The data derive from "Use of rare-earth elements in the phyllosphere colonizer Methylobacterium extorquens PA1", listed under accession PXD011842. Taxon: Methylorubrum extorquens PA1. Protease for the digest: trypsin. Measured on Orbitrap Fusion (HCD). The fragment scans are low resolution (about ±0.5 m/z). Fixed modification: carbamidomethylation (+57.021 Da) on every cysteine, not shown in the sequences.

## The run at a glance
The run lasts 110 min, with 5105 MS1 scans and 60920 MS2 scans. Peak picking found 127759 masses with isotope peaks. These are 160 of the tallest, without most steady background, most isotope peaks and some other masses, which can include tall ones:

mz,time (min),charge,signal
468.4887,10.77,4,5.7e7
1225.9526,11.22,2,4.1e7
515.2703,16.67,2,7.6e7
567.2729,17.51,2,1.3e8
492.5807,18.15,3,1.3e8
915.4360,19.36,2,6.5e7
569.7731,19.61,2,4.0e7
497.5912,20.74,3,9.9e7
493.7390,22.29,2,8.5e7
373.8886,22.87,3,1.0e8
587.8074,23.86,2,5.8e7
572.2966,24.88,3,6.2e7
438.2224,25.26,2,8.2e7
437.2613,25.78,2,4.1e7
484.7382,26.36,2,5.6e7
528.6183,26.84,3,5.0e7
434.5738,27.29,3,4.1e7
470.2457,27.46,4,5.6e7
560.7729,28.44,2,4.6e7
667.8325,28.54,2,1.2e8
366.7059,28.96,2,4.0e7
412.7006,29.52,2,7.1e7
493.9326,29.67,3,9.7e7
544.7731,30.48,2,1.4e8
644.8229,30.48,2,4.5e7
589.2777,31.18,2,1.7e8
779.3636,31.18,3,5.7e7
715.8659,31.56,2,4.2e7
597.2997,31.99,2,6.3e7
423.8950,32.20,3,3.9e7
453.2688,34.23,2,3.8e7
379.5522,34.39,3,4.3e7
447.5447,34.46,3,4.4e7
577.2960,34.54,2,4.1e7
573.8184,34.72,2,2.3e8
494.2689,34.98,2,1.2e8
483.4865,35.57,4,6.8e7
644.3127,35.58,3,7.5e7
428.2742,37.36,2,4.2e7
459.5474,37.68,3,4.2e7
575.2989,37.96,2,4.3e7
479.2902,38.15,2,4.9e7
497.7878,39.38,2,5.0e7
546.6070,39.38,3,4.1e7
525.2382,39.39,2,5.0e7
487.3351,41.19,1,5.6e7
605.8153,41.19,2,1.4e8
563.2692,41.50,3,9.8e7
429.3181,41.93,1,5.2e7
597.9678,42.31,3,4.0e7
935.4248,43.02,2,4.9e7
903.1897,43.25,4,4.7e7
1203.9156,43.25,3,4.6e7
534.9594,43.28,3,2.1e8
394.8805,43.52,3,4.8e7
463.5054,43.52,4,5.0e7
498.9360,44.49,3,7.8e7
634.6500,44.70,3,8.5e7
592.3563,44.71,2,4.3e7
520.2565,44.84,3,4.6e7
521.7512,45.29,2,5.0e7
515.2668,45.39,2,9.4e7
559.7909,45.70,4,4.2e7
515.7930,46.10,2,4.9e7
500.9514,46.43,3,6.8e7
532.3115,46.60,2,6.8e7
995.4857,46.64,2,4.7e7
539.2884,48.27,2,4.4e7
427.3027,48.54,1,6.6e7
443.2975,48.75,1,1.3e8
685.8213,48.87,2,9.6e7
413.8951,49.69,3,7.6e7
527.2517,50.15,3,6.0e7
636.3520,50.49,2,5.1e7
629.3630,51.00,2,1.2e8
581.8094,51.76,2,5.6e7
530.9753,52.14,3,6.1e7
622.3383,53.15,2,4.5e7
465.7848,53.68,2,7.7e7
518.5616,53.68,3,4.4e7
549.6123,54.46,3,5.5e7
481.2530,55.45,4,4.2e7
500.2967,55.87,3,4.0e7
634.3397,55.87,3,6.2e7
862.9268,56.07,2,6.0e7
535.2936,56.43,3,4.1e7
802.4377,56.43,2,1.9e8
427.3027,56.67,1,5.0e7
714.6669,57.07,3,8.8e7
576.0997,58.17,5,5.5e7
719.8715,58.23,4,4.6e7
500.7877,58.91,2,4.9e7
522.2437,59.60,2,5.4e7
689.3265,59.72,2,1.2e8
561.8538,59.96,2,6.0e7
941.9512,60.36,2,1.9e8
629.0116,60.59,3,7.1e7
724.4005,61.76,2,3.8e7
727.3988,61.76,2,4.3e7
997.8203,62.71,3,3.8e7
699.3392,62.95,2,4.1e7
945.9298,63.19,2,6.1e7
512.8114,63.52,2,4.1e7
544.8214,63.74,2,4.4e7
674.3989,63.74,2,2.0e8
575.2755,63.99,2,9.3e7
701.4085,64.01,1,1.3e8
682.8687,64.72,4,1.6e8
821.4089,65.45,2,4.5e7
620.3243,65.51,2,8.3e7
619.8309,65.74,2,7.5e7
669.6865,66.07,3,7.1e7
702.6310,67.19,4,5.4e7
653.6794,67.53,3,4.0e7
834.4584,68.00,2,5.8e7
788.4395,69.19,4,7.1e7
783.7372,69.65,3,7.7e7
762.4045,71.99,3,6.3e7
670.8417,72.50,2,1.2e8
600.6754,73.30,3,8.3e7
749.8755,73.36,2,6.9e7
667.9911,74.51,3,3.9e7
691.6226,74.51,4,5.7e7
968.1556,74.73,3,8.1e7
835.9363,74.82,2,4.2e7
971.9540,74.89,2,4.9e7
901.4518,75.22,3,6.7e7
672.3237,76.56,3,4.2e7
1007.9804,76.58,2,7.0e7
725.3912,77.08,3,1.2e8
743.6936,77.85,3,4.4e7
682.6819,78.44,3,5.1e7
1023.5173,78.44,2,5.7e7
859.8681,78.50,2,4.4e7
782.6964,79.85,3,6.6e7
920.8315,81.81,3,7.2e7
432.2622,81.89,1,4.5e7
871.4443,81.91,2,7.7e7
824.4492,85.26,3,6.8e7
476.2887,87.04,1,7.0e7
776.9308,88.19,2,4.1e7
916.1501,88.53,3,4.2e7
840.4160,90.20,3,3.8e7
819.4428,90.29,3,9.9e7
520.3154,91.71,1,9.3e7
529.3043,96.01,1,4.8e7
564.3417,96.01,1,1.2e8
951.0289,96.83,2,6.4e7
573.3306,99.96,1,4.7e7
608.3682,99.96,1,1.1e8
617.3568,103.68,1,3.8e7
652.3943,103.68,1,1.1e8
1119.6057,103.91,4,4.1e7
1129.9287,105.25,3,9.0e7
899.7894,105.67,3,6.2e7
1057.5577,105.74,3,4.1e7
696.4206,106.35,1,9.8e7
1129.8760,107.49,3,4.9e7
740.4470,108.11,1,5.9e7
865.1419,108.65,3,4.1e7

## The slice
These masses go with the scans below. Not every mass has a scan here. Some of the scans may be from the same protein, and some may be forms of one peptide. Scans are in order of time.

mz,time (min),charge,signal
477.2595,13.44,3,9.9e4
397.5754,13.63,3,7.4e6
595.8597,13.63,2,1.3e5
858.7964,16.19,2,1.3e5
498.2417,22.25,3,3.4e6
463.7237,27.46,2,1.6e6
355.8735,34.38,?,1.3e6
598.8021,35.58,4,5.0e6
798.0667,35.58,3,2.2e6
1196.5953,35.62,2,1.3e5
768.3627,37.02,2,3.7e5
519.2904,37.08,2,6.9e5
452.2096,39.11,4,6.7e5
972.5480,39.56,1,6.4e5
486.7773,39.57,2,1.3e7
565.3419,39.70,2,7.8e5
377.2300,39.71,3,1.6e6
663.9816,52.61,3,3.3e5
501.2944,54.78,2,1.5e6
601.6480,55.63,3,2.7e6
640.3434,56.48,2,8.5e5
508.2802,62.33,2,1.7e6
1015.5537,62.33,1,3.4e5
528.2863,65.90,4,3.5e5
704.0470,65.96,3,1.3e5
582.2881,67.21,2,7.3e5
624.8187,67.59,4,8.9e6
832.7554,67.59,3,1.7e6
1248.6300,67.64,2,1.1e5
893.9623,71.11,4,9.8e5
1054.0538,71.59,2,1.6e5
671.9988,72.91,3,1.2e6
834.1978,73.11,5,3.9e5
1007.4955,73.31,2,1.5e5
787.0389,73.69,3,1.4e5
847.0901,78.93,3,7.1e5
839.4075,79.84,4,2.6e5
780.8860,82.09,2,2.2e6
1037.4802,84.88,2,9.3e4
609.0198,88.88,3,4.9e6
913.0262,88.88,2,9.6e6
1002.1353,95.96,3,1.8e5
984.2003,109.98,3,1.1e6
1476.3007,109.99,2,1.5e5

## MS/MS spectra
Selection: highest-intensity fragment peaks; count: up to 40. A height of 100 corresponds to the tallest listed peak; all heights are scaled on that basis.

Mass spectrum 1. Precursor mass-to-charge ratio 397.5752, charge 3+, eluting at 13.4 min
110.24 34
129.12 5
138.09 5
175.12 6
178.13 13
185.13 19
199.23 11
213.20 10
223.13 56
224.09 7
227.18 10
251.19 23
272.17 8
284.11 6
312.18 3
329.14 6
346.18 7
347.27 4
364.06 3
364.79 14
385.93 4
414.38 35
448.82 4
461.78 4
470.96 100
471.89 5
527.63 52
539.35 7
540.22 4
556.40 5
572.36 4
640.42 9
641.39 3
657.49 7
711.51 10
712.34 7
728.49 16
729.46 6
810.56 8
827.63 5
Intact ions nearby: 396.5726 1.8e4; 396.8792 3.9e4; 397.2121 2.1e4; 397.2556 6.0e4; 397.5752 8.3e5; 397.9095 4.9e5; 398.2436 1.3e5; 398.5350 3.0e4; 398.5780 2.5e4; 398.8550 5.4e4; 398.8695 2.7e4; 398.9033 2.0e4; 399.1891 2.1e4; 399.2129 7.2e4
Proposed sequence: HIIVATGARPR - 99%
Ions assigned: {"110.24": "imm H", "175.12": "y1", "223.13": "a2", "251.19": "b2", "272.17": "y2", "329.14": "y6^2", "364.79": "y7^2", "414.38": "y8^2", "470.96": "y9^2", "527.63": "y10^2", "539.35": "y5-NH3", "556.40": "y5", "640.42": "y6-NH3", "641.39": "y6-NH3 M+1", "657.49": "y6", "711.51": "y7-NH3", "728.49": "y7", "729.46": "y7 M+1", "827.63": "y8"}

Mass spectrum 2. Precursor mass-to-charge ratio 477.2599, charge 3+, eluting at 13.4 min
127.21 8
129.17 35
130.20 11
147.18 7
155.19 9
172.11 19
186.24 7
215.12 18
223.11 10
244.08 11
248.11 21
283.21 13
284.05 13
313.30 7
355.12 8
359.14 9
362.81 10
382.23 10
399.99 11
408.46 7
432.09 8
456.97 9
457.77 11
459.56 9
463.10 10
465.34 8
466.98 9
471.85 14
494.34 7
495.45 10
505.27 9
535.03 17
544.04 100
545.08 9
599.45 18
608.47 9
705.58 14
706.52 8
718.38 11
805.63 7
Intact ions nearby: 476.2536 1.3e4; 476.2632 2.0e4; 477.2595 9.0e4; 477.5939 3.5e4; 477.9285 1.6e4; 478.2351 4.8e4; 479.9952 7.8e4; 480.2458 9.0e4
Proposed sequence: [+43.0058]-GNEPGKVTVKETK - 80%
Ions assigned: {"129.17": "y1-H2O", "147.18": "y1", "215.12": "b2", "248.11": "y2", "359.14": "y3-H2O", "463.10": "b9^2", "466.98": "y8^2", "495.45": "y9^2", "505.27": "y4", "535.03": "y10-H2O^2", "544.04": "y10^2", "599.45": "y11-H2O^2", "608.47": "y11^2", "705.58": "y6", "706.52": "y6 M+1"}

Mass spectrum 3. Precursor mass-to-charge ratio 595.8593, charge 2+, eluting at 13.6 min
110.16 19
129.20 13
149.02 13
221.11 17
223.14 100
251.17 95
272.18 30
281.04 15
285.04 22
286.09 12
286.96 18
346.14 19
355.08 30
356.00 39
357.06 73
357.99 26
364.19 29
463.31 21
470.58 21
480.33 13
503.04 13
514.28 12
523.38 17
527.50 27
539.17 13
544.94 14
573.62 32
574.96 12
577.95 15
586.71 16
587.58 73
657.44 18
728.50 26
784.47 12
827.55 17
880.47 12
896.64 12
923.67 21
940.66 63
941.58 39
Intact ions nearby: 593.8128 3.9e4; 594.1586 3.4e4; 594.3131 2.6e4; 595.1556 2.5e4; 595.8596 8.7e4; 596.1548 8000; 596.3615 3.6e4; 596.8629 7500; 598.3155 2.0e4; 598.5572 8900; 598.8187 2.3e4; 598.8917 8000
The same neutral mass as scan 1, at another charge and at about the same time. Shared peaks include scan 1's b2, y2, y6, y7, y8 and y10^2.
Proposed sequence: HIIVATGARPR - 99%
Ions assigned: {"223.14": "a2", "251.17": "b2", "272.18": "y2", "364.19": "b3", "463.31": "b4", "527.50": "y10^2", "586.71": "precursor-H2O^2", "657.44": "y6", "728.50": "y7", "827.55": "y8", "940.66": "y9", "941.58": "y9 M+1"}

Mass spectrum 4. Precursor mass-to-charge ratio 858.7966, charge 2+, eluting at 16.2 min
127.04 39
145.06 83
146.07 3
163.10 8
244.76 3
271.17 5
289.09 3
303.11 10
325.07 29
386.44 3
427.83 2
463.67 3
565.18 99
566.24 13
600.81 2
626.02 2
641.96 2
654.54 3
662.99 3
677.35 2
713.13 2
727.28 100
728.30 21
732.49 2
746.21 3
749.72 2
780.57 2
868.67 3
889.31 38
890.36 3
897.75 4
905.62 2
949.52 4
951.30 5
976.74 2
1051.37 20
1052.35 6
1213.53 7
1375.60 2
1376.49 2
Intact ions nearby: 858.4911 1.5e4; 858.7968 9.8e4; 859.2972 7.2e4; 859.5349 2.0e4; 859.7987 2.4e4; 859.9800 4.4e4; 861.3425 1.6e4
Proposed sequence: unknown

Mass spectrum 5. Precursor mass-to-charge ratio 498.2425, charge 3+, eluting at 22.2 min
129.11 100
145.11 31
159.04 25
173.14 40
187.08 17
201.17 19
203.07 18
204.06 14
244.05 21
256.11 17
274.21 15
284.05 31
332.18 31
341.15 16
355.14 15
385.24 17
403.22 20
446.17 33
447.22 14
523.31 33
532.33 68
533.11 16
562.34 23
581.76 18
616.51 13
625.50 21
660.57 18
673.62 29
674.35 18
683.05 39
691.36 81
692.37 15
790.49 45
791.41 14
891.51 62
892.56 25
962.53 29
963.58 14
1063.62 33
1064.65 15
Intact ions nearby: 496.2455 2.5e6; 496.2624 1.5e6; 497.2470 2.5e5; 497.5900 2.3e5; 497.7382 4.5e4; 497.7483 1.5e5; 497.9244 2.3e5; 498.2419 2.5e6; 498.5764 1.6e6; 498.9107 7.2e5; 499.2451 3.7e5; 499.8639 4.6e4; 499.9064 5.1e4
Proposed sequence: GADSVTATVEDDKGK - 99%
Ions assigned: {"129.11": "b2", "187.08": "y2-NH3", "244.05": "b3", "332.18": "y3", "446.17": "y8^2", "523.31": "y10-H2O^2 or b11^2", "532.33": "y10^2", "562.34": "y5", "616.51": "y12-H2O^2", "625.50": "y12^2", "683.05": "y13^2", "691.36": "y6", "692.37": "y6 M+1", "790.49": "y7", "791.41": "y7 M+1", "891.51": "y8", "892.56": "y8 M+1", "962.53": "y9", "963.58": "y9 M+1", "1063.62": "y10", "1064.65": "y10 M+1"}

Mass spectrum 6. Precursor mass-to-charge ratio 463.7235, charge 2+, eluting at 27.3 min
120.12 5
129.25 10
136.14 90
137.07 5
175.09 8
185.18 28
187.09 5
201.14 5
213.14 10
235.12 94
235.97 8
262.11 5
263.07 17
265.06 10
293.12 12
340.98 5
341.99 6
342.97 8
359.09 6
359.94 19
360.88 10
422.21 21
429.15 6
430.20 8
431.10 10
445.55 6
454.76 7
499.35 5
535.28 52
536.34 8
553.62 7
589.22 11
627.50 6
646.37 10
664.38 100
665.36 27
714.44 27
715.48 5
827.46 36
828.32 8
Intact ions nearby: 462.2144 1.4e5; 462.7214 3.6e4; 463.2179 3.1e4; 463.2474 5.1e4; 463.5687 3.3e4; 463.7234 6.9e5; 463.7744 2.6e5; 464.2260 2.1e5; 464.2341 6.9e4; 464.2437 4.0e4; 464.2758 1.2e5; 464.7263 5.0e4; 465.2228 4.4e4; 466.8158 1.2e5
Proposed sequence: VYELCSR - 99%
Ions assigned: {"136.14": "imm Y", "175.09": "y1", "235.12": "a2", "262.11": "y2", "263.07": "b2", "422.21": "y3", "454.76": "precursor-H2O^2", "535.28": "y4", "536.34": "y4 M+1", "646.37": "y5-H2O", "664.38": "y5", "665.36": "b5", "827.46": "y6", "828.32": "y6 M+1"}

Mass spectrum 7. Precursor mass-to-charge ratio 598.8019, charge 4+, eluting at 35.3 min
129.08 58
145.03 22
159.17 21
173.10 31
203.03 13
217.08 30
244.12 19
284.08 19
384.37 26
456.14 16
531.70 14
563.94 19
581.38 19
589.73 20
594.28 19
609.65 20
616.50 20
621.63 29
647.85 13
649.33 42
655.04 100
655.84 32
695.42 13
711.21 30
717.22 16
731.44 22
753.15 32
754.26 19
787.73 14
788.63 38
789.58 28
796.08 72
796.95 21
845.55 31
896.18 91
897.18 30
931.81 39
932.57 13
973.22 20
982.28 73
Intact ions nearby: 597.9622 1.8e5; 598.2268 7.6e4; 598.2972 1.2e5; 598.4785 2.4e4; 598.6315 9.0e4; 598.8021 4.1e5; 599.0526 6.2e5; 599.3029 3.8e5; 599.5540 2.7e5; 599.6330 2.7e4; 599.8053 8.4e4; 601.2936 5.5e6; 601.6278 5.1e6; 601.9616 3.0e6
Relative to scan 5, this peptide measures about 899.47 Da heavier. Recurring here: scan 5's b2 and b3. Moved by the same mass, divided by the ion's charge: that scan's y8^2 to 896.18 (y16^2 here), y10^2 to 982.28 (y18^2 here).
Proposed sequence: GADSVTATVEDDKGKTQQLTAEK - 99%
Ions assigned: {"129.08": "b2", "244.12": "b3", "581.38": "b12^2", "594.28": "precursor-H2O^4", "616.50": "y11^2", "621.63": "y17^3", "655.04": "y18^3", "717.22": "y20^3", "731.44": "y13^2", "788.63": "b16^2", "796.08": "y14^2", "845.55": "y15^2", "896.18": "y16^2", "931.81": "y17^2", "973.22": "b19^2 or y18-H2O^2", "982.28": "y18^2"}

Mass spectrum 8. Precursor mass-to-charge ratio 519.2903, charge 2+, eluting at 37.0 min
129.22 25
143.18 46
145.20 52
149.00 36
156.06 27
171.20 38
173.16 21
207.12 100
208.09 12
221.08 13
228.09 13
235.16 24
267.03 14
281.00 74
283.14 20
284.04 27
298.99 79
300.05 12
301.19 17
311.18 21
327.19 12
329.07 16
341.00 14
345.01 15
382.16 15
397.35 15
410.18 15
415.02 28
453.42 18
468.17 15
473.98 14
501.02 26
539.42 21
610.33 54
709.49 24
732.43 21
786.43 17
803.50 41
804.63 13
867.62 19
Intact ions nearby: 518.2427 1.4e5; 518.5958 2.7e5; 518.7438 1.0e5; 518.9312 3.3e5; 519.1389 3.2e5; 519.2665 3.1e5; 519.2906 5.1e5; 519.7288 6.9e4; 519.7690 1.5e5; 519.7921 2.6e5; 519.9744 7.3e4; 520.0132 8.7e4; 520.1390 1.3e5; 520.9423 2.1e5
Proposed sequence: VAGTVAAALQH - 99%
Ions assigned: {"143.18": "a2", "156.06": "y1", "171.20": "b2", "228.09": "b3", "284.04": "y2", "301.19": "a4", "311.18": "b4-H2O", "329.07": "b4", "397.35": "y3", "410.18": "b5-H2O", "468.17": "y4", "539.42": "y5", "610.33": "y6", "709.49": "y7", "867.62": "y9"}

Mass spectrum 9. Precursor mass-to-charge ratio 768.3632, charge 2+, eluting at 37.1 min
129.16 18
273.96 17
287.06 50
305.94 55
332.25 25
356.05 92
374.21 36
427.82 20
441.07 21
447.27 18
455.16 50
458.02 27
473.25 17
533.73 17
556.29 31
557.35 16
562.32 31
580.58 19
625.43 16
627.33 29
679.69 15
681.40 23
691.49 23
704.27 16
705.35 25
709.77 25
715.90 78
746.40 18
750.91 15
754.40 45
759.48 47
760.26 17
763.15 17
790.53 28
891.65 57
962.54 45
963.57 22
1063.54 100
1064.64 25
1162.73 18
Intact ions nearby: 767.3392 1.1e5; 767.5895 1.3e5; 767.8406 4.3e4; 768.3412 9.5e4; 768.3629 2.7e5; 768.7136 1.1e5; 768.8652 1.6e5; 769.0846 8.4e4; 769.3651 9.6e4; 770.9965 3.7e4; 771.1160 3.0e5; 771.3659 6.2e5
Proposed sequence: unidentified

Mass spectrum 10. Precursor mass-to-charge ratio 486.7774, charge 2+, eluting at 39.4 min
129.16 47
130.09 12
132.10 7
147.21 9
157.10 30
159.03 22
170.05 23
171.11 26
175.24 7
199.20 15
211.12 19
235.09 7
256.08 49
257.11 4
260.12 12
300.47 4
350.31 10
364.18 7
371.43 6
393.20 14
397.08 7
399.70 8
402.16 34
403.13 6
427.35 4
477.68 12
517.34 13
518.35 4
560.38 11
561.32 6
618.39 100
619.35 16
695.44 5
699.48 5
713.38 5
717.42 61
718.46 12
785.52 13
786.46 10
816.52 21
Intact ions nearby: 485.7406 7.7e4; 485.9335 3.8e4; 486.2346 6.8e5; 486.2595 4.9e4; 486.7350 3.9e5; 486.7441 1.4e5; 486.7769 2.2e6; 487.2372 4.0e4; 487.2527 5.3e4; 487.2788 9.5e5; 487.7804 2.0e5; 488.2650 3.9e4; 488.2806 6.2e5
Proposed sequence: GVVVTDGLGR - 99%
Ions assigned: {"129.16": "a2", "157.10": "b2", "175.24": "y1", "256.08": "b3", "350.31": "y7-H2O^2", "402.16": "y4", "403.13": "y4 M+1", "477.68": "precursor-H2O^2", "517.34": "y5", "518.35": "y5 M+1", "618.39": "y6", "619.35": "y6 M+1", "699.48": "y7-H2O", "713.38": "a8", "717.42": "y7", "718.46": "y7 M+1", "816.52": "y8"}

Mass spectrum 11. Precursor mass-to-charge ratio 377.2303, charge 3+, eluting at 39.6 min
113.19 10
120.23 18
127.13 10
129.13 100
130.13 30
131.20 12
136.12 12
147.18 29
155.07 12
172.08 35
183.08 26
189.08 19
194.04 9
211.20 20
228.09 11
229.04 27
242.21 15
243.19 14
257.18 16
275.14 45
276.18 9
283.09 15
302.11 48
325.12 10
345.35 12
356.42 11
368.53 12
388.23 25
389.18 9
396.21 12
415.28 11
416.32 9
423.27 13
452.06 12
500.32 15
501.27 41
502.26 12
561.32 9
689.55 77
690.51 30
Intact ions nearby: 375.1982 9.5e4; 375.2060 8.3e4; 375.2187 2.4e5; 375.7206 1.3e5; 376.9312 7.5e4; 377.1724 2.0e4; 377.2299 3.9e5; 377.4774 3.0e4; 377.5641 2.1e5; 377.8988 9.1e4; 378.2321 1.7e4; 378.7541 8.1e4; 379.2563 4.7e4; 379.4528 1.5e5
Proposed sequence: LNGGVGMLLKK - 99%
Ions assigned: {"129.13": "y1-H2O", "147.18": "y1", "228.09": "b2", "257.18": "a3 or y2-H2O", "275.14": "y2", "325.12": "b4-NH3", "345.35": "y6^2", "388.23": "y3", "389.18": "y3 M+1", "423.27": "y8^2 or b5-H2O", "452.06": "y9^2", "501.27": "y4", "502.26": "y4 M+1", "689.55": "y6", "690.51": "y6 M+1"}

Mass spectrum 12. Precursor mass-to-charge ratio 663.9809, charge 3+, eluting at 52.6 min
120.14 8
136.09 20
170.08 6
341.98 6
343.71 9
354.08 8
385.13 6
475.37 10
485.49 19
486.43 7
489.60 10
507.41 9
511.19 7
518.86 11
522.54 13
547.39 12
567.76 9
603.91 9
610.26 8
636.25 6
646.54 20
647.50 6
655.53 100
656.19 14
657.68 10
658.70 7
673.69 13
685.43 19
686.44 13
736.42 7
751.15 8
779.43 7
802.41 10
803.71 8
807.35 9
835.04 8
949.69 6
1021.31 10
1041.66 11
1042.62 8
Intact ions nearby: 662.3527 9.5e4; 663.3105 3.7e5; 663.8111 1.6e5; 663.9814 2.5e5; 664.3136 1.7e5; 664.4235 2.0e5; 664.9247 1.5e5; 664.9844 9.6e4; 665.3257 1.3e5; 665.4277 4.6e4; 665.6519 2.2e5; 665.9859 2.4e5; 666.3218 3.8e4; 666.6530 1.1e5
Proposed sequence: TRGEEYAYAFENEGVVR - 90%
Ions assigned: {"120.14": "imm F", "136.09": "imm Y", "475.37": "y8^2", "511.19": "y9^2", "655.53": "y6-H2O", "673.69": "y6", "736.42": "b6", "779.43": "a7", "802.41": "y7", "807.35": "b7", "949.69": "y8", "1041.66": "b9", "1042.62": "b9 M+1"}

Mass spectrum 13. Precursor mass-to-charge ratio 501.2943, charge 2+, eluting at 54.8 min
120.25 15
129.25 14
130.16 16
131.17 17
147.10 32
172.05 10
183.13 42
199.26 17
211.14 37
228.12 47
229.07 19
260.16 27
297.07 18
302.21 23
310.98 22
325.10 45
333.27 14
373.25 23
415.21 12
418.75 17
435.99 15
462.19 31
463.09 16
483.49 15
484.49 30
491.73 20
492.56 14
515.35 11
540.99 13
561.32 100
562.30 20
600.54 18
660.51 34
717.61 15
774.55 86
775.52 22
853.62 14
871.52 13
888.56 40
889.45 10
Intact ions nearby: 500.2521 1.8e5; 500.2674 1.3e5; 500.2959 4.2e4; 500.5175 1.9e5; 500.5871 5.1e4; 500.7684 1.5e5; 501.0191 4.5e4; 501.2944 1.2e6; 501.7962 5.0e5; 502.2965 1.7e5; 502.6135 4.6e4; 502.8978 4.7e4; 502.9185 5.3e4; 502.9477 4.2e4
Compared with scan 11, this peptide measures about 128.10 Da lighter. The peaks in common include that scan's b2 and y1. Shifted by that mass: scan 11's y3 to 260.16 (y2 here), y4 to 373.25 (y3 here), y6 to 561.32 (y5 here).
Proposed sequence: LNGGVGMLLK - 99%
Ions assigned: {"130.16": "y1-NH3", "147.10": "y1", "211.14": "b2-NH3", "228.12": "b2", "260.16": "y2", "325.10": "b4-NH3", "373.25": "y3", "561.32": "y5", "562.30": "y5 M+1", "660.51": "y6", "774.55": "y8", "775.52": "y8 M+1", "888.56": "y9", "889.45": "y9 M+1"}

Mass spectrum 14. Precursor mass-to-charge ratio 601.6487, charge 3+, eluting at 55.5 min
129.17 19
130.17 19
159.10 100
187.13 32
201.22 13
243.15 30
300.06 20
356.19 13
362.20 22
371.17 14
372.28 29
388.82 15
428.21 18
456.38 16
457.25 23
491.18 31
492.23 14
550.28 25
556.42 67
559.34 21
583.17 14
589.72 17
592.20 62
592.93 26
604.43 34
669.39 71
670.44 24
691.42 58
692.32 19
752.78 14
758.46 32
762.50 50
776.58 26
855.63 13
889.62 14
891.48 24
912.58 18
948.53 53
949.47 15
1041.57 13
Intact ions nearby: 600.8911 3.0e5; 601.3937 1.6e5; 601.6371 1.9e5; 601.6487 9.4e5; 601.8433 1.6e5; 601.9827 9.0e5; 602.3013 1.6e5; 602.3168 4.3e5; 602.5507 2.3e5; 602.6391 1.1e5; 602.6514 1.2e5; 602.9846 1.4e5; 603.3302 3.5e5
Proposed sequence: NKVDVIWGEASIESGAK - 99%
Ions assigned: {"129.17": "y1-H2O", "159.10": "imm W", "201.22": "y2-NH3", "243.15": "b2", "362.20": "y4", "428.21": "b7^2", "457.25": "b4", "491.18": "y5", "492.23": "y5 M+1", "556.42": "b5", "604.43": "y6", "669.39": "b6", "670.44": "b6 M+1", "691.42": "y7", "692.32": "y7 M+1", "762.50": "y8", "855.63": "b7", "891.48": "y9", "912.58": "b8", "948.53": "y10", "949.47": "y10 M+1", "1041.57": "b9"}

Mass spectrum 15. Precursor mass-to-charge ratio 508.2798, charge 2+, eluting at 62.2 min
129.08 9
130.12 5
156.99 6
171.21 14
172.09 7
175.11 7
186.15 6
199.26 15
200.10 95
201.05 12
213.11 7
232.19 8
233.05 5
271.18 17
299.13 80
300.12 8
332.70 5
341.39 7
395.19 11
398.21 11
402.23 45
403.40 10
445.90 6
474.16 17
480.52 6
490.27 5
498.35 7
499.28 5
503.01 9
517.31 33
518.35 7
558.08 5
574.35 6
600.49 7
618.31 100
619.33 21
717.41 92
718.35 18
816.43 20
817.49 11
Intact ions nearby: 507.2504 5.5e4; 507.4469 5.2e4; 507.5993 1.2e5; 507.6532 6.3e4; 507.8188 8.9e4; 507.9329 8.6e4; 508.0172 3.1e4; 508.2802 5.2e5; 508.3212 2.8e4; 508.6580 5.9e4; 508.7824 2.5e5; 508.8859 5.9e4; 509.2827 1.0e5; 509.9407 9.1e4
Compared with scan 10, this peptide measures about 43.00 Da heavier. Recurring here: that scan's y1, y4, y5, y6, y7 and y8. Moved by the same mass: scan 10's b2 to 200.10, b3 to 299.13.
Proposed sequence: [+43.0058]-GVVVTDGLGR - 85%
Ions assigned: {"175.11": "y1", "200.10": "b2", "232.19": "y2", "271.18": "a3", "299.13": "b3", "398.21": "b4", "402.23": "y4", "403.40": "y4 M+1", "517.31": "y5", "518.35": "y5 M+1", "618.31": "y6", "619.33": "y6 M+1", "717.41": "y7", "718.35": "y7 M+1", "816.43": "y8", "817.49": "y8 M+1"}

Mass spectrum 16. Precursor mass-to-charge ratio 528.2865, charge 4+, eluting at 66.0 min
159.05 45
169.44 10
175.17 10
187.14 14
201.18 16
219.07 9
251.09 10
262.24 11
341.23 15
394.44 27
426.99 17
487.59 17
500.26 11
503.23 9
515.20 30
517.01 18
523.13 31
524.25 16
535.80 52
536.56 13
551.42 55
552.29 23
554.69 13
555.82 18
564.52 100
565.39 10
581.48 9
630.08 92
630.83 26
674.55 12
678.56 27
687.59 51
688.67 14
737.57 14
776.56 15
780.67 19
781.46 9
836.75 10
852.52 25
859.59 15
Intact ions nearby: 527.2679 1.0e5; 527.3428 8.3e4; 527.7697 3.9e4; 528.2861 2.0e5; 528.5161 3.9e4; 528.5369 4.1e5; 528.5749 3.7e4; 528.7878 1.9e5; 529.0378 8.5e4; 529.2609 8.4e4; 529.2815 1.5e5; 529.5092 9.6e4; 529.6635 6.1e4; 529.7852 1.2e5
Proposed sequence: LRAPLWDMGPADRETLLR - 99%
Ions assigned: {"159.05": "imm W", "175.17": "y1", "201.18": "y3^2", "341.23": "b3", "394.44": "y6^2", "426.99": "b7^2", "487.59": "y8^2", "535.80": "y9^2", "551.42": "b5", "552.29": "b5 M+1", "564.52": "y10^2", "630.08": "y11^2", "678.56": "y12-H2O^2", "687.59": "y12^2", "737.57": "b6", "780.67": "y13^2", "852.52": "b7"}

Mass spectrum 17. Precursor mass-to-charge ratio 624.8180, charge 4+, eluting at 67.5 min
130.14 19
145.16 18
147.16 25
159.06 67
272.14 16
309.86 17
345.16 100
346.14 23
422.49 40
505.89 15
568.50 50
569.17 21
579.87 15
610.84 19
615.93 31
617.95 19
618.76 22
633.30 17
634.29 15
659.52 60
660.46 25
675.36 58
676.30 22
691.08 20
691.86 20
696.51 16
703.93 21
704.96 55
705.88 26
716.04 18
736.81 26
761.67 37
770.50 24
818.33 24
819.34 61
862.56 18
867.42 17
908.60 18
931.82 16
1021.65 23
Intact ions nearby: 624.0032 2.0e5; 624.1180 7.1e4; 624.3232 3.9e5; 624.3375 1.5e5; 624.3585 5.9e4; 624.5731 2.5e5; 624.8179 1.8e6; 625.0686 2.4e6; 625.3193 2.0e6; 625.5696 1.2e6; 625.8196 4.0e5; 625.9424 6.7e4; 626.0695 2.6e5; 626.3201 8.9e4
Proposed sequence: TAVVDREHLGGICLNWGCIPTK - 99%
Ions assigned: {"130.14": "y1-NH3", "145.16": "a2", "147.16": "y1", "159.06": "imm W", "272.14": "b3", "309.86": "y5^2", "345.16": "y3", "568.50": "b11^2", "615.93": "b12-H2O^2", "675.36": "y6", "676.30": "y6 M+1", "704.96": "b13^2", "761.67": "b14^2", "818.33": "b15^2", "908.60": "b8", "1021.65": "b9"}

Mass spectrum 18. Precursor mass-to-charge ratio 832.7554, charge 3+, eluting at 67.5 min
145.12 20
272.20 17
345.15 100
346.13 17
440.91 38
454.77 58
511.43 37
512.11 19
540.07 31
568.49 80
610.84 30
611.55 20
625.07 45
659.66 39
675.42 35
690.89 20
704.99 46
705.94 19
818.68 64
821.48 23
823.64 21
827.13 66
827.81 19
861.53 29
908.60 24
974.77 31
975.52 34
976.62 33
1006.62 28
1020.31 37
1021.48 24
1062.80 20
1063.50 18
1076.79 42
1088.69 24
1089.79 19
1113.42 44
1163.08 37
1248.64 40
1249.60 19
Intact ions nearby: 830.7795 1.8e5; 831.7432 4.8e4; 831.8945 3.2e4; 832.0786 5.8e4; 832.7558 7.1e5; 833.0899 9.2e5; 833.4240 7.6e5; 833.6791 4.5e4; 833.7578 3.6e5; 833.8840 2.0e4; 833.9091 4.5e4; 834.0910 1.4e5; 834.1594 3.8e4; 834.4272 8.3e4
Same neutral mass as scan 17, in a different charge state and at about the same time. Recurring here: that scan's b3, b8, b11^2, b13^2, b15^2, y3 and y6.
Proposed sequence: TAVVDREHLGGICLNWGCIPTK - 99%
Ions assigned: {"145.12": "a2", "272.20": "b3", "345.15": "y3", "454.77": "b8^2", "511.43": "b9^2", "540.07": "b10^2", "568.49": "b11^2", "625.07": "b12^2", "675.42": "y6", "704.99": "b13^2", "818.68": "b15^2", "827.13": "precursor-H2O^3", "861.53": "y7", "908.60": "b8", "975.52": "y8", "1020.31": "b18^2", "1063.50": "y18^2", "1076.79": "b19^2", "1088.69": "y9", "1089.79": "y9 M+1", "1113.42": "y19^2", "1163.08": "y20^2", "1248.64": "y10", "1249.60": "y10 M+1"}

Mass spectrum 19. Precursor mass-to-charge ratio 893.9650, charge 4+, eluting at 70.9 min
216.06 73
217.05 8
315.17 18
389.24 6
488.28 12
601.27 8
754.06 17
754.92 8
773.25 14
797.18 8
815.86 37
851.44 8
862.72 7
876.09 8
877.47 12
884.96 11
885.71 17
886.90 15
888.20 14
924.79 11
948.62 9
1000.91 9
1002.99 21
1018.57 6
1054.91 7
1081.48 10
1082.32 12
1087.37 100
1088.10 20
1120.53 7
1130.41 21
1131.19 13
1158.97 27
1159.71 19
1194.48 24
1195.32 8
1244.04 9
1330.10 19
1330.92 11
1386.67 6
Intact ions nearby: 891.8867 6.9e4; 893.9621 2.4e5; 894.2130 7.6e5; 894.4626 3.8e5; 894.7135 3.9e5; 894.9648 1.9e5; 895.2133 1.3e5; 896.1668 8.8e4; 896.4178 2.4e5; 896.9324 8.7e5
Proposed sequence: TNVPGVYAIGDVAGPPMLAHKAEHEGVLCVETIK - 45%; or TNVPGVYAIGDVAGPPMLAHKAEHEGVICVETIK - 45%
Ions assigned, taking the likeliest candidate: {"216.06": "b2", "315.17": "b3", "754.06": "y20^3", "924.79": "y26^3", "1018.57": "y9", "1054.91": "y30^3", "1081.48": "y19^2", "1087.37": "b11", "1130.41": "y20^2 or y10-NH3", "1158.97": "y21^2", "1194.48": "y22^2", "1244.04": "y23^2", "1330.10": "y25^2", "1386.67": "y26^2"}

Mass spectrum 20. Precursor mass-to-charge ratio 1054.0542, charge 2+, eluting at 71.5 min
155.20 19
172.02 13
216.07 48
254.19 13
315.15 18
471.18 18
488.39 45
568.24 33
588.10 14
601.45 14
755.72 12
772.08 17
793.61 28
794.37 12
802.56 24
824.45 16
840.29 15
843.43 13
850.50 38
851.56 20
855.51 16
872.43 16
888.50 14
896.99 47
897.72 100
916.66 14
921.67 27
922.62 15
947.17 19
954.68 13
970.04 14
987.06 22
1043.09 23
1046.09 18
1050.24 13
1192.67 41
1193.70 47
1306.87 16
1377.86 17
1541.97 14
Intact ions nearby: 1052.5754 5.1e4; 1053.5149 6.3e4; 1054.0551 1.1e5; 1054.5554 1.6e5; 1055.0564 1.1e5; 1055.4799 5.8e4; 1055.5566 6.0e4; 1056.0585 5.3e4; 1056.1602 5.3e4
Proposed sequence: TNVPGVYAIGDVAGPPMLAHK - 90%
Ions assigned: {"216.07": "b2", "315.15": "b3", "568.24": "b6", "588.10": "y12-H2O^2", "793.61": "y7", "802.56": "b8", "850.50": "y8", "851.56": "y8 M+1", "896.99": "y18^2", "921.67": "y9", "922.62": "y9 M+1", "954.68": "b10-H2O", "1192.67": "y12"}

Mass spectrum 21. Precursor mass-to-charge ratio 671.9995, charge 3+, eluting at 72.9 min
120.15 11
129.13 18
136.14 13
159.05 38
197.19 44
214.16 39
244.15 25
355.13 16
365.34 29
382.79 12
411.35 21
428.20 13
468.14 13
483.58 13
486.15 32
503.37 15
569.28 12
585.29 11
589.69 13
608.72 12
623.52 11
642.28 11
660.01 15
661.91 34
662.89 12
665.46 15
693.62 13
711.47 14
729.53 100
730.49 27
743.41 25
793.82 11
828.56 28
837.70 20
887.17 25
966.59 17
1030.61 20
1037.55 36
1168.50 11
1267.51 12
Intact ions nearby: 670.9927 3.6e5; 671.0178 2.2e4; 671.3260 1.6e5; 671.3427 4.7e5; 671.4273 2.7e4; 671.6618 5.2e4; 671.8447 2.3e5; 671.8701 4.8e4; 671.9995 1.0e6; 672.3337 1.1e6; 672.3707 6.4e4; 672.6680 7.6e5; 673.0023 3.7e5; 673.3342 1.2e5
Proposed sequence: QIWTYYEAMVPEKMPK - 99%
Ions assigned: {"129.13": "y1-H2O", "136.14": "imm Y", "159.05": "imm W", "214.16": "a2", "244.15": "y2", "365.34": "y6^2", "411.35": "b3-NH3", "428.20": "b3", "503.37": "y4", "661.91": "y11^2", "711.47": "y6-H2O", "729.53": "y6", "730.49": "y6 M+1", "743.41": "y12^2", "793.82": "y13^2", "828.56": "y7", "887.17": "y14^2", "1030.61": "y9", "1037.55": "b8-H2O"}

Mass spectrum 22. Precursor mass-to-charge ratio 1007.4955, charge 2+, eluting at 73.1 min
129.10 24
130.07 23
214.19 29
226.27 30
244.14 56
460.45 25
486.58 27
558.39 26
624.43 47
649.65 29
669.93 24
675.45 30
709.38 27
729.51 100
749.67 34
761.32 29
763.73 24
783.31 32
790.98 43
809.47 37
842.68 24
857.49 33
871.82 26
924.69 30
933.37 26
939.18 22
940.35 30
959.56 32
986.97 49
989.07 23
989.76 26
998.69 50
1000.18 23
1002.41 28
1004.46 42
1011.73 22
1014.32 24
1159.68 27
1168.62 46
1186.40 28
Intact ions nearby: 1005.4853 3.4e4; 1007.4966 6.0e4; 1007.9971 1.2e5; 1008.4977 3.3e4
Proposed sequence: QIWTYYEAMVPEKMPK - 90%
Ions assigned: {"129.10": "y1-H2O", "214.19": "a2", "226.27": "y2-H2O", "244.14": "y2", "675.45": "b5-NH3", "729.51": "y6", "959.56": "y8", "998.69": "precursor-H2O^2", "1159.68": "y10", "1168.62": "b9-H2O", "1186.40": "b9"}

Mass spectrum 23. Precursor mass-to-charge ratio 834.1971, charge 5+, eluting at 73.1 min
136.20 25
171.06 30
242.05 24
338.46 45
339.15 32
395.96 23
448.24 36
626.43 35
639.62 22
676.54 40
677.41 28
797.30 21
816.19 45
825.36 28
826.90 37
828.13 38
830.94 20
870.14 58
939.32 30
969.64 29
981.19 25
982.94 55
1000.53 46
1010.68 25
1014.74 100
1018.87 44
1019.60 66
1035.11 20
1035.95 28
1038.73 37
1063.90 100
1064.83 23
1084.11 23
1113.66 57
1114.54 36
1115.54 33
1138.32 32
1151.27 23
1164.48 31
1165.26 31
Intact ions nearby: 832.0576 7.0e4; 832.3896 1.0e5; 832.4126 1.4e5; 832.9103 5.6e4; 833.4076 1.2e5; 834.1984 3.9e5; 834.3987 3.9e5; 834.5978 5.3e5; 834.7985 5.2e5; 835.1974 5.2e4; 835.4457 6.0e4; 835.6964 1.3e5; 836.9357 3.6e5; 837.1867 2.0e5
Proposed sequence: LGAFDYLAKPADADEIHGTLMAQPGERADPPENPMSADR - 90%
Ions assigned: {"136.20": "imm Y", "171.06": "b2", "242.05": "b3", "395.96": "y7^2", "448.24": "y4", "676.54": "y6", "830.94": "precursor-H2O^5", "870.14": "y16^2", "1035.11": "y19^2", "1063.90": "y30^3", "1113.66": "y10", "1114.54": "y10 M+1", "1151.27": "b22^2"}

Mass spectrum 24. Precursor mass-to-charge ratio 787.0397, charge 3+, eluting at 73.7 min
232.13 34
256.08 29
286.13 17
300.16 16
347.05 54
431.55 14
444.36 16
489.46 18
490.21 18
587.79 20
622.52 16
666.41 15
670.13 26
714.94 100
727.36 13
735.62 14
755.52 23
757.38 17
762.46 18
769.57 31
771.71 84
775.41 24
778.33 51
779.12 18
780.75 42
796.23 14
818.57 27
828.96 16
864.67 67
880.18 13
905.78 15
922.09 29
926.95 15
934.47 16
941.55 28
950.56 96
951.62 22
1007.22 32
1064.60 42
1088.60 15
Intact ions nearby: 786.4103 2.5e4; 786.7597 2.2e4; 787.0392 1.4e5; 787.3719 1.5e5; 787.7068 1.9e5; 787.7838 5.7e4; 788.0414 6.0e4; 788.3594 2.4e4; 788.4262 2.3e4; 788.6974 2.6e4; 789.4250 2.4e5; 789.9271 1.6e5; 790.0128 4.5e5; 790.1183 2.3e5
Proposed sequence: ACDLGDADIPAAPFADLGERER - 90%
Ions assigned: {"232.13": "b2", "286.13": "y2-H2O", "347.05": "b3", "666.41": "y12^2", "714.94": "y13^2", "762.46": "y14-H2O^2", "771.71": "y14^2", "828.96": "y15^2", "864.67": "y16^2", "922.09": "y17^2", "941.55": "b19-H2O^2 or y18-H2O^2", "950.56": "y18^2 or b19^2", "1007.22": "y19^2", "1064.60": "y20^2"}

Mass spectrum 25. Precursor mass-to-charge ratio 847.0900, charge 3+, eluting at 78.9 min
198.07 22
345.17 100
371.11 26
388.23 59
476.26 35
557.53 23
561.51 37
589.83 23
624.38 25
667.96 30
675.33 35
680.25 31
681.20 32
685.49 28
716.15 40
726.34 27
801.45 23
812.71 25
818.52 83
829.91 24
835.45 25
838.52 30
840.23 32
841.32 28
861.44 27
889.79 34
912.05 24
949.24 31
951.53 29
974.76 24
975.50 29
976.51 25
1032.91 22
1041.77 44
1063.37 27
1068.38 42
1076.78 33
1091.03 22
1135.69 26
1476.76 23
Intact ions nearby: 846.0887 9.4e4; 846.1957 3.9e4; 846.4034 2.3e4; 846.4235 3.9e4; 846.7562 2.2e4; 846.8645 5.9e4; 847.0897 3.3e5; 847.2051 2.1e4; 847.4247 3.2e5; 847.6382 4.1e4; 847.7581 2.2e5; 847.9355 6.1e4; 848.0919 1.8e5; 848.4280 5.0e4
Compared with scan 18, the neutral mass is about 43.00 Da heavier. The peaks in common include scan 18's y3, y6, y7, y8 and y18^2. Moved by the same mass, divided by the ion's charge: that scan's b8 to 951.53, b8^2 to 476.26, b10^2 to 561.51, b11^2 to 589.83, b13^2 to 726.34.
Proposed sequence: [+43.0058]-TAVVDREHLGGICLNWGCIPTK - 85%
Ions assigned: {"198.07": "b2-H2O", "345.17": "y3", "476.26": "b8^2", "561.51": "b10^2", "589.83": "b11^2", "675.33": "y6", "681.20": "y11^2", "685.49": "b6", "726.34": "b13^2", "840.23": "b15^2", "861.44": "y7", "951.53": "b8", "975.50": "y8", "1032.91": "b18-H2O^2 or b18-NH3^2", "1041.77": "b18^2", "1063.37": "y18^2"}

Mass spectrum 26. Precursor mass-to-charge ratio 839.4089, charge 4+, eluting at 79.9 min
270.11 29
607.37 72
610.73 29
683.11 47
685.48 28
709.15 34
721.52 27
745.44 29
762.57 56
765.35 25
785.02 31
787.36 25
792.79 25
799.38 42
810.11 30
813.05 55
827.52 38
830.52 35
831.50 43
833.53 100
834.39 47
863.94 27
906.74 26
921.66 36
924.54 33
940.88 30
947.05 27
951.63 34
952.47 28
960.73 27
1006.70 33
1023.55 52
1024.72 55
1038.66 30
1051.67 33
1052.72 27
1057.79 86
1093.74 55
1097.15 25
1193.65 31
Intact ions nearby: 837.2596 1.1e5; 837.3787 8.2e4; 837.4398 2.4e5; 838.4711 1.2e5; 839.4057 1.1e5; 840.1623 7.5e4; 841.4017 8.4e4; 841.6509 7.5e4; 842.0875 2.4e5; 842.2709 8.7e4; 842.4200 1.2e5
Proposed sequence: none found

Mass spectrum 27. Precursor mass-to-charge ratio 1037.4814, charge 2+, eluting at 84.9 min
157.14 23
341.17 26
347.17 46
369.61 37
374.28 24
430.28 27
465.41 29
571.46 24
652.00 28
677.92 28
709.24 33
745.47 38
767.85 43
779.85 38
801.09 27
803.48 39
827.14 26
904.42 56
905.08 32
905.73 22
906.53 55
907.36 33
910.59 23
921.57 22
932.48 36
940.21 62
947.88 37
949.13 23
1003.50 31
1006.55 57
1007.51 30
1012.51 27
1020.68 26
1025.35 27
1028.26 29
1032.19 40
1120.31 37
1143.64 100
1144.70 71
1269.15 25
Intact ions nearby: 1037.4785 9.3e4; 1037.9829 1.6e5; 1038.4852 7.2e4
Proposed sequence: ACDLGDADIPAAPFADLGER - 90%
Ions assigned: {"157.14": "y1-H2O", "347.17": "b3", "779.85": "y15^2", "904.42": "y8", "1143.64": "y11", "1144.70": "y11 M+1"}

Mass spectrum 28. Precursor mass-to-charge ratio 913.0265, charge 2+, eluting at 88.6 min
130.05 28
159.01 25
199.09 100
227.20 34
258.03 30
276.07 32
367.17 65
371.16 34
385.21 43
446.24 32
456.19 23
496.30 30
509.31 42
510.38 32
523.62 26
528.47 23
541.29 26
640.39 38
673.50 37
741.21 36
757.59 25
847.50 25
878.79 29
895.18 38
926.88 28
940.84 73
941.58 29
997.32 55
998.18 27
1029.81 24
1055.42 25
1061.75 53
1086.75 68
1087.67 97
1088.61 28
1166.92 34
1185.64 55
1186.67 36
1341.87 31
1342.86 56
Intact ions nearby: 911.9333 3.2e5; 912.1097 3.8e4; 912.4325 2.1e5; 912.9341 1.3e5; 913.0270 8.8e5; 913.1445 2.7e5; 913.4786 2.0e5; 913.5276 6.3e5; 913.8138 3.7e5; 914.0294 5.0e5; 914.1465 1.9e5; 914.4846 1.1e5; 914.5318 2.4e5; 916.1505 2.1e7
Proposed sequence: LISAVGVVGNIENLGLEK - 99%
Ions assigned: {"130.05": "y1-NH3", "199.09": "a2", "227.20": "b2", "276.07": "y2", "367.17": "b4-H2O", "385.21": "b4", "446.24": "y4", "456.19": "a5", "541.29": "b6", "640.39": "b7", "673.50": "y6", "847.50": "y17-H2O^2", "1086.75": "y10", "1185.64": "y11", "1186.67": "y11 M+1", "1341.87": "y13"}

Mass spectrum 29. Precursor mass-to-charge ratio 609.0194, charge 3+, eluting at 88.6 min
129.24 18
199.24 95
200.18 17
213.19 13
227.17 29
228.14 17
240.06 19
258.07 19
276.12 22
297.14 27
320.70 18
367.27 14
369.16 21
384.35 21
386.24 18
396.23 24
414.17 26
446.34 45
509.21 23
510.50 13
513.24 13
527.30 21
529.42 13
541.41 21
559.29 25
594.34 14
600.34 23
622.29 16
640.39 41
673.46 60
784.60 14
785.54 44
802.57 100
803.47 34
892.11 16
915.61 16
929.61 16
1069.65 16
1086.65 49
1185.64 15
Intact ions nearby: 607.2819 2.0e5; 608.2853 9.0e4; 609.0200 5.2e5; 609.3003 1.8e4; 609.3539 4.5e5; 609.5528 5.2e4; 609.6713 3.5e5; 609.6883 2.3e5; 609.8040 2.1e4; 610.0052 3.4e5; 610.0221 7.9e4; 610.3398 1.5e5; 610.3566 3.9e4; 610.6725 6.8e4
The same neutral mass as scan 28, at another charge and at about the same time. The peaks in common include scan 28's b2, b6, b7, y2, y4, y6, y10 and y11.
Proposed sequence: LISAVGVVGNIENLGLEK - 99%
Ions assigned: {"129.24": "y1-H2O", "199.24": "a2", "227.17": "b2", "276.12": "y2", "367.27": "b4-H2O", "446.34": "y4", "541.41": "b6", "559.29": "y5", "640.39": "b7", "673.46": "y6", "784.60": "y7-H2O", "785.54": "y7-NH3", "802.57": "y7", "803.47": "y7 M+1", "915.61": "y8", "1069.65": "y10-NH3", "1086.65": "y10", "1185.64": "y11"}

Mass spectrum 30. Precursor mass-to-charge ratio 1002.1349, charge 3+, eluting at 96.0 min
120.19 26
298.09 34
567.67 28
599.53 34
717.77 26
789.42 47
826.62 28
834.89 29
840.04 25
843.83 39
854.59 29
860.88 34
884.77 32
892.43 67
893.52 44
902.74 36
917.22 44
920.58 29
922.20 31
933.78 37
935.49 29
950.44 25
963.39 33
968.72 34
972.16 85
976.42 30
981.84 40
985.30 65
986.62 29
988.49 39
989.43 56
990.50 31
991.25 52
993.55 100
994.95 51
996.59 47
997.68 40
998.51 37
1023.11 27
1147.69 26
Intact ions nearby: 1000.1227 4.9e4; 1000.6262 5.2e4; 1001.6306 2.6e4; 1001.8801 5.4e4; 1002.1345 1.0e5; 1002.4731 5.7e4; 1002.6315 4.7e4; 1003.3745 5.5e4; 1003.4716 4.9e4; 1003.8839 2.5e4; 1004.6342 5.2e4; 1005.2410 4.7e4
Proposed sequence: M[+15.9949]LTQSGTTVPGSDTAFLSDADPLSAFSDR via the M+1 peak - 40%
Ions assigned: {"120.19": "imm F", "892.43": "y8", "893.52": "y8 M+1", "935.49": "b9", "963.39": "b19^2", "986.62": "y19^2"}

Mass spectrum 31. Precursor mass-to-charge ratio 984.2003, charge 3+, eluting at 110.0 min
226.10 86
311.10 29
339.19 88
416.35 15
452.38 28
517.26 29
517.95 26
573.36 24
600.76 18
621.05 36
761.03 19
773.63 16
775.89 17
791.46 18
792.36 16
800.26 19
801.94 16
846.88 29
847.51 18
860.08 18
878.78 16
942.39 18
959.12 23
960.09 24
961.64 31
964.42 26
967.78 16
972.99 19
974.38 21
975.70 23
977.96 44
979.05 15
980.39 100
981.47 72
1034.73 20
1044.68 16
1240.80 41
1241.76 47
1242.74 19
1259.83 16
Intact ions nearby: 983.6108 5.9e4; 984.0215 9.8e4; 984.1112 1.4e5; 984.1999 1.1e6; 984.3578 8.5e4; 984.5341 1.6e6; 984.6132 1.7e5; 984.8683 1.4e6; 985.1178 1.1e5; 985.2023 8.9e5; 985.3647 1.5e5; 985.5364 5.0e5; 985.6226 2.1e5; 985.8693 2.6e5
Proposed sequence: TM[+15.9949]GADVTVIELLPQILPVEDAEIAGLAR - 90%
Ions assigned: {"416.35": "y4", "517.26": "b10^2", "573.36": "b6-H2O", "621.05": "y12^2", "791.46": "b8", "800.26": "y8", "846.88": "y16^2 or b16-H2O^2", "1044.68": "y10", "1240.80": "y12", "1241.76": "b12-H2O", "1242.74": "b12-H2O M+1"}

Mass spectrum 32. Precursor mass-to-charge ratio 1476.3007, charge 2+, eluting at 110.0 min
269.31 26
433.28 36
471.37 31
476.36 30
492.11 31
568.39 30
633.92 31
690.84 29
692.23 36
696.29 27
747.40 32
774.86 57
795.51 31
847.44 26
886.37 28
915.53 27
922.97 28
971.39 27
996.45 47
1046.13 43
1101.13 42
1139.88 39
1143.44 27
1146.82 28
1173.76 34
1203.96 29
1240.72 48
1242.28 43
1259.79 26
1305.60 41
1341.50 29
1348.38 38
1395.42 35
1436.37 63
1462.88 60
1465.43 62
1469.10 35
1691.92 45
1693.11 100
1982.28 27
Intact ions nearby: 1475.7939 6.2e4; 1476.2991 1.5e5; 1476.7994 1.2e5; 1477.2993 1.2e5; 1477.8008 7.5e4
Proposed sequence: TM[+15.9949]GADVTVIELLPQILPVEDAEIAGLAR via the M+1 peak - 90%
Ions assigned: {"492.11": "b5", "692.23": "b7", "886.37": "b9-H2O", "915.53": "y9", "1143.44": "y11", "1146.82": "b11", "1240.72": "y12", "1259.79": "b12", "1691.92": "y16"}

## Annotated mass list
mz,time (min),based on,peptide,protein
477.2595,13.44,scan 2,[+43.0058]-GNEPGKVTVKETK (uncertain),"lpdA, if the peptide is right"
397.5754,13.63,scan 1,HIIVATGARPR,lpdA
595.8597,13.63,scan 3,HIIVATGARPR,lpdA
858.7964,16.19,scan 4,unlabelled,-
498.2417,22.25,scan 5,GADSVTATVEDDKGK,lpdA
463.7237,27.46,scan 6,VYELCSR,regR
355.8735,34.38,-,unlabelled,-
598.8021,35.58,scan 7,GADSVTATVEDDKGKTQQLTAEK,lpdA
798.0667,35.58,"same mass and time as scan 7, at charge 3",GADSVTATVEDDKGKTQQLTAEK,lpdA
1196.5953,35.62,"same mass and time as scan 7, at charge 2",GADSVTATVEDDKGKTQQLTAEK,lpdA
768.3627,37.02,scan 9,unlabelled,-
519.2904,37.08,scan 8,VAGTVAAALQH,Uncharacterized protein (A0A1S1P2C4)
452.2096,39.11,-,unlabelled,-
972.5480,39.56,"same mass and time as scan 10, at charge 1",GVVVTDGLGR,lpdA
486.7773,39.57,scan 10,GVVVTDGLGR,lpdA
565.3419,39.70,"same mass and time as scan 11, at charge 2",LNGGVGMLLKK,lpdA
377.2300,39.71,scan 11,LNGGVGMLLKK,lpdA
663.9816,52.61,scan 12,TRGEEYAYAFENEGVVR,moaD
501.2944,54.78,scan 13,LNGGVGMLLK,lpdA
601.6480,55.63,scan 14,NKVDVIWGEASIESGAK,lpdA
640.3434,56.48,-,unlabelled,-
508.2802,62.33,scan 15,[+43.0058]-GVVVTDGLGR,lpdA
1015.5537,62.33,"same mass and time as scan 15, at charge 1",[+43.0058]-GVVVTDGLGR,lpdA
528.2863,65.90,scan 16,LRAPLWDMGPADRETLLR,Uncharacterized protein (A0A1S1P2C4)
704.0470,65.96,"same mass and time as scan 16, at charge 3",LRAPLWDMGPADRETLLR,Uncharacterized protein (A0A1S1P2C4)
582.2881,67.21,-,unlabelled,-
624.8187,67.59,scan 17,TAVVDREHLGGICLNWGCIPTK,lpdA
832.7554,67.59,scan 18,TAVVDREHLGGICLNWGCIPTK,lpdA
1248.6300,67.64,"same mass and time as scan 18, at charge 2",TAVVDREHLGGICLNWGCIPTK,lpdA
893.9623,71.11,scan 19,TNVPGVYAIGDVAGPPMLAHKAEHEGVLCVETIK (I or L uncertain),lpdA
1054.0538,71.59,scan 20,TNVPGVYAIGDVAGPPMLAHK,lpdA
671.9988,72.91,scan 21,QIWTYYEAMVPEKMPK,lpdA
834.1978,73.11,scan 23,LGAFDYLAKPADADEIHGTLMAQPGERADPPENPMSADR,regR
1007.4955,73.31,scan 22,QIWTYYEAMVPEKMPK,lpdA
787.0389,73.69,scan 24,ACDLGDADIPAAPFADLGERER,Uncharacterized protein (A0A1S1P2C4)
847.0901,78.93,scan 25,[+43.0058]-TAVVDREHLGGICLNWGCIPTK,lpdA
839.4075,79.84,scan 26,unlabelled,-
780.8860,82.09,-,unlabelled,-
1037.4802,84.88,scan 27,ACDLGDADIPAAPFADLGER,Uncharacterized protein (A0A1S1P2C4)
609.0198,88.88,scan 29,LISAVGVVGNIENLGLEK,lpdA
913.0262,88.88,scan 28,LISAVGVVGNIENLGLEK,lpdA
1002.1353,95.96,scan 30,M[+15.9949]LTQSGTTVPGSDTAFLSDADPLSAFSDR via the M+1 peak (only a guess),"regR, if the peptide is right"
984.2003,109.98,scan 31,TM[+15.9949]GADVTVIELLPQILPVEDAEIAGLAR,lpdA
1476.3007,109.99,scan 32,TM[+15.9949]GADVTVIELLPQILPVEDAEIAGLAR via the M+1 peak,lpdA

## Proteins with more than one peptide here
- Scans 1, 3, 5, 7, 10, 11, 13, 14, 15, 17, 18, 19, 20, 21, 22, 25, 28, 29, 31 and 32: 13 peptides of Dihydrolipoyl dehydrogenase (lpdA, A0A1S1PD85, Methylorubrum extorquens). These scans cover residues 30-51, 94-121, 152-162, 173-188, 208-235, 257-297 and 305-348 of its 479 residues. Scan 2 may belong here too.
- Scans 6 and 23: 2 peptides of Two-component system response regulator (regR, A0A1S1NXV5, Methylorubrum extorquens). These scans cover residues 121-159 and 168-174 of its 200 residues. Scan 30 may belong here too.
- Scans 8, 16, 24 and 27: 4 peptides of Uncharacterized protein (BK022_07605, A0A1S1P2C4, Methylorubrum extorquens). These scans cover residues 62-79, 87-108 and 129-139 of its 139 residues.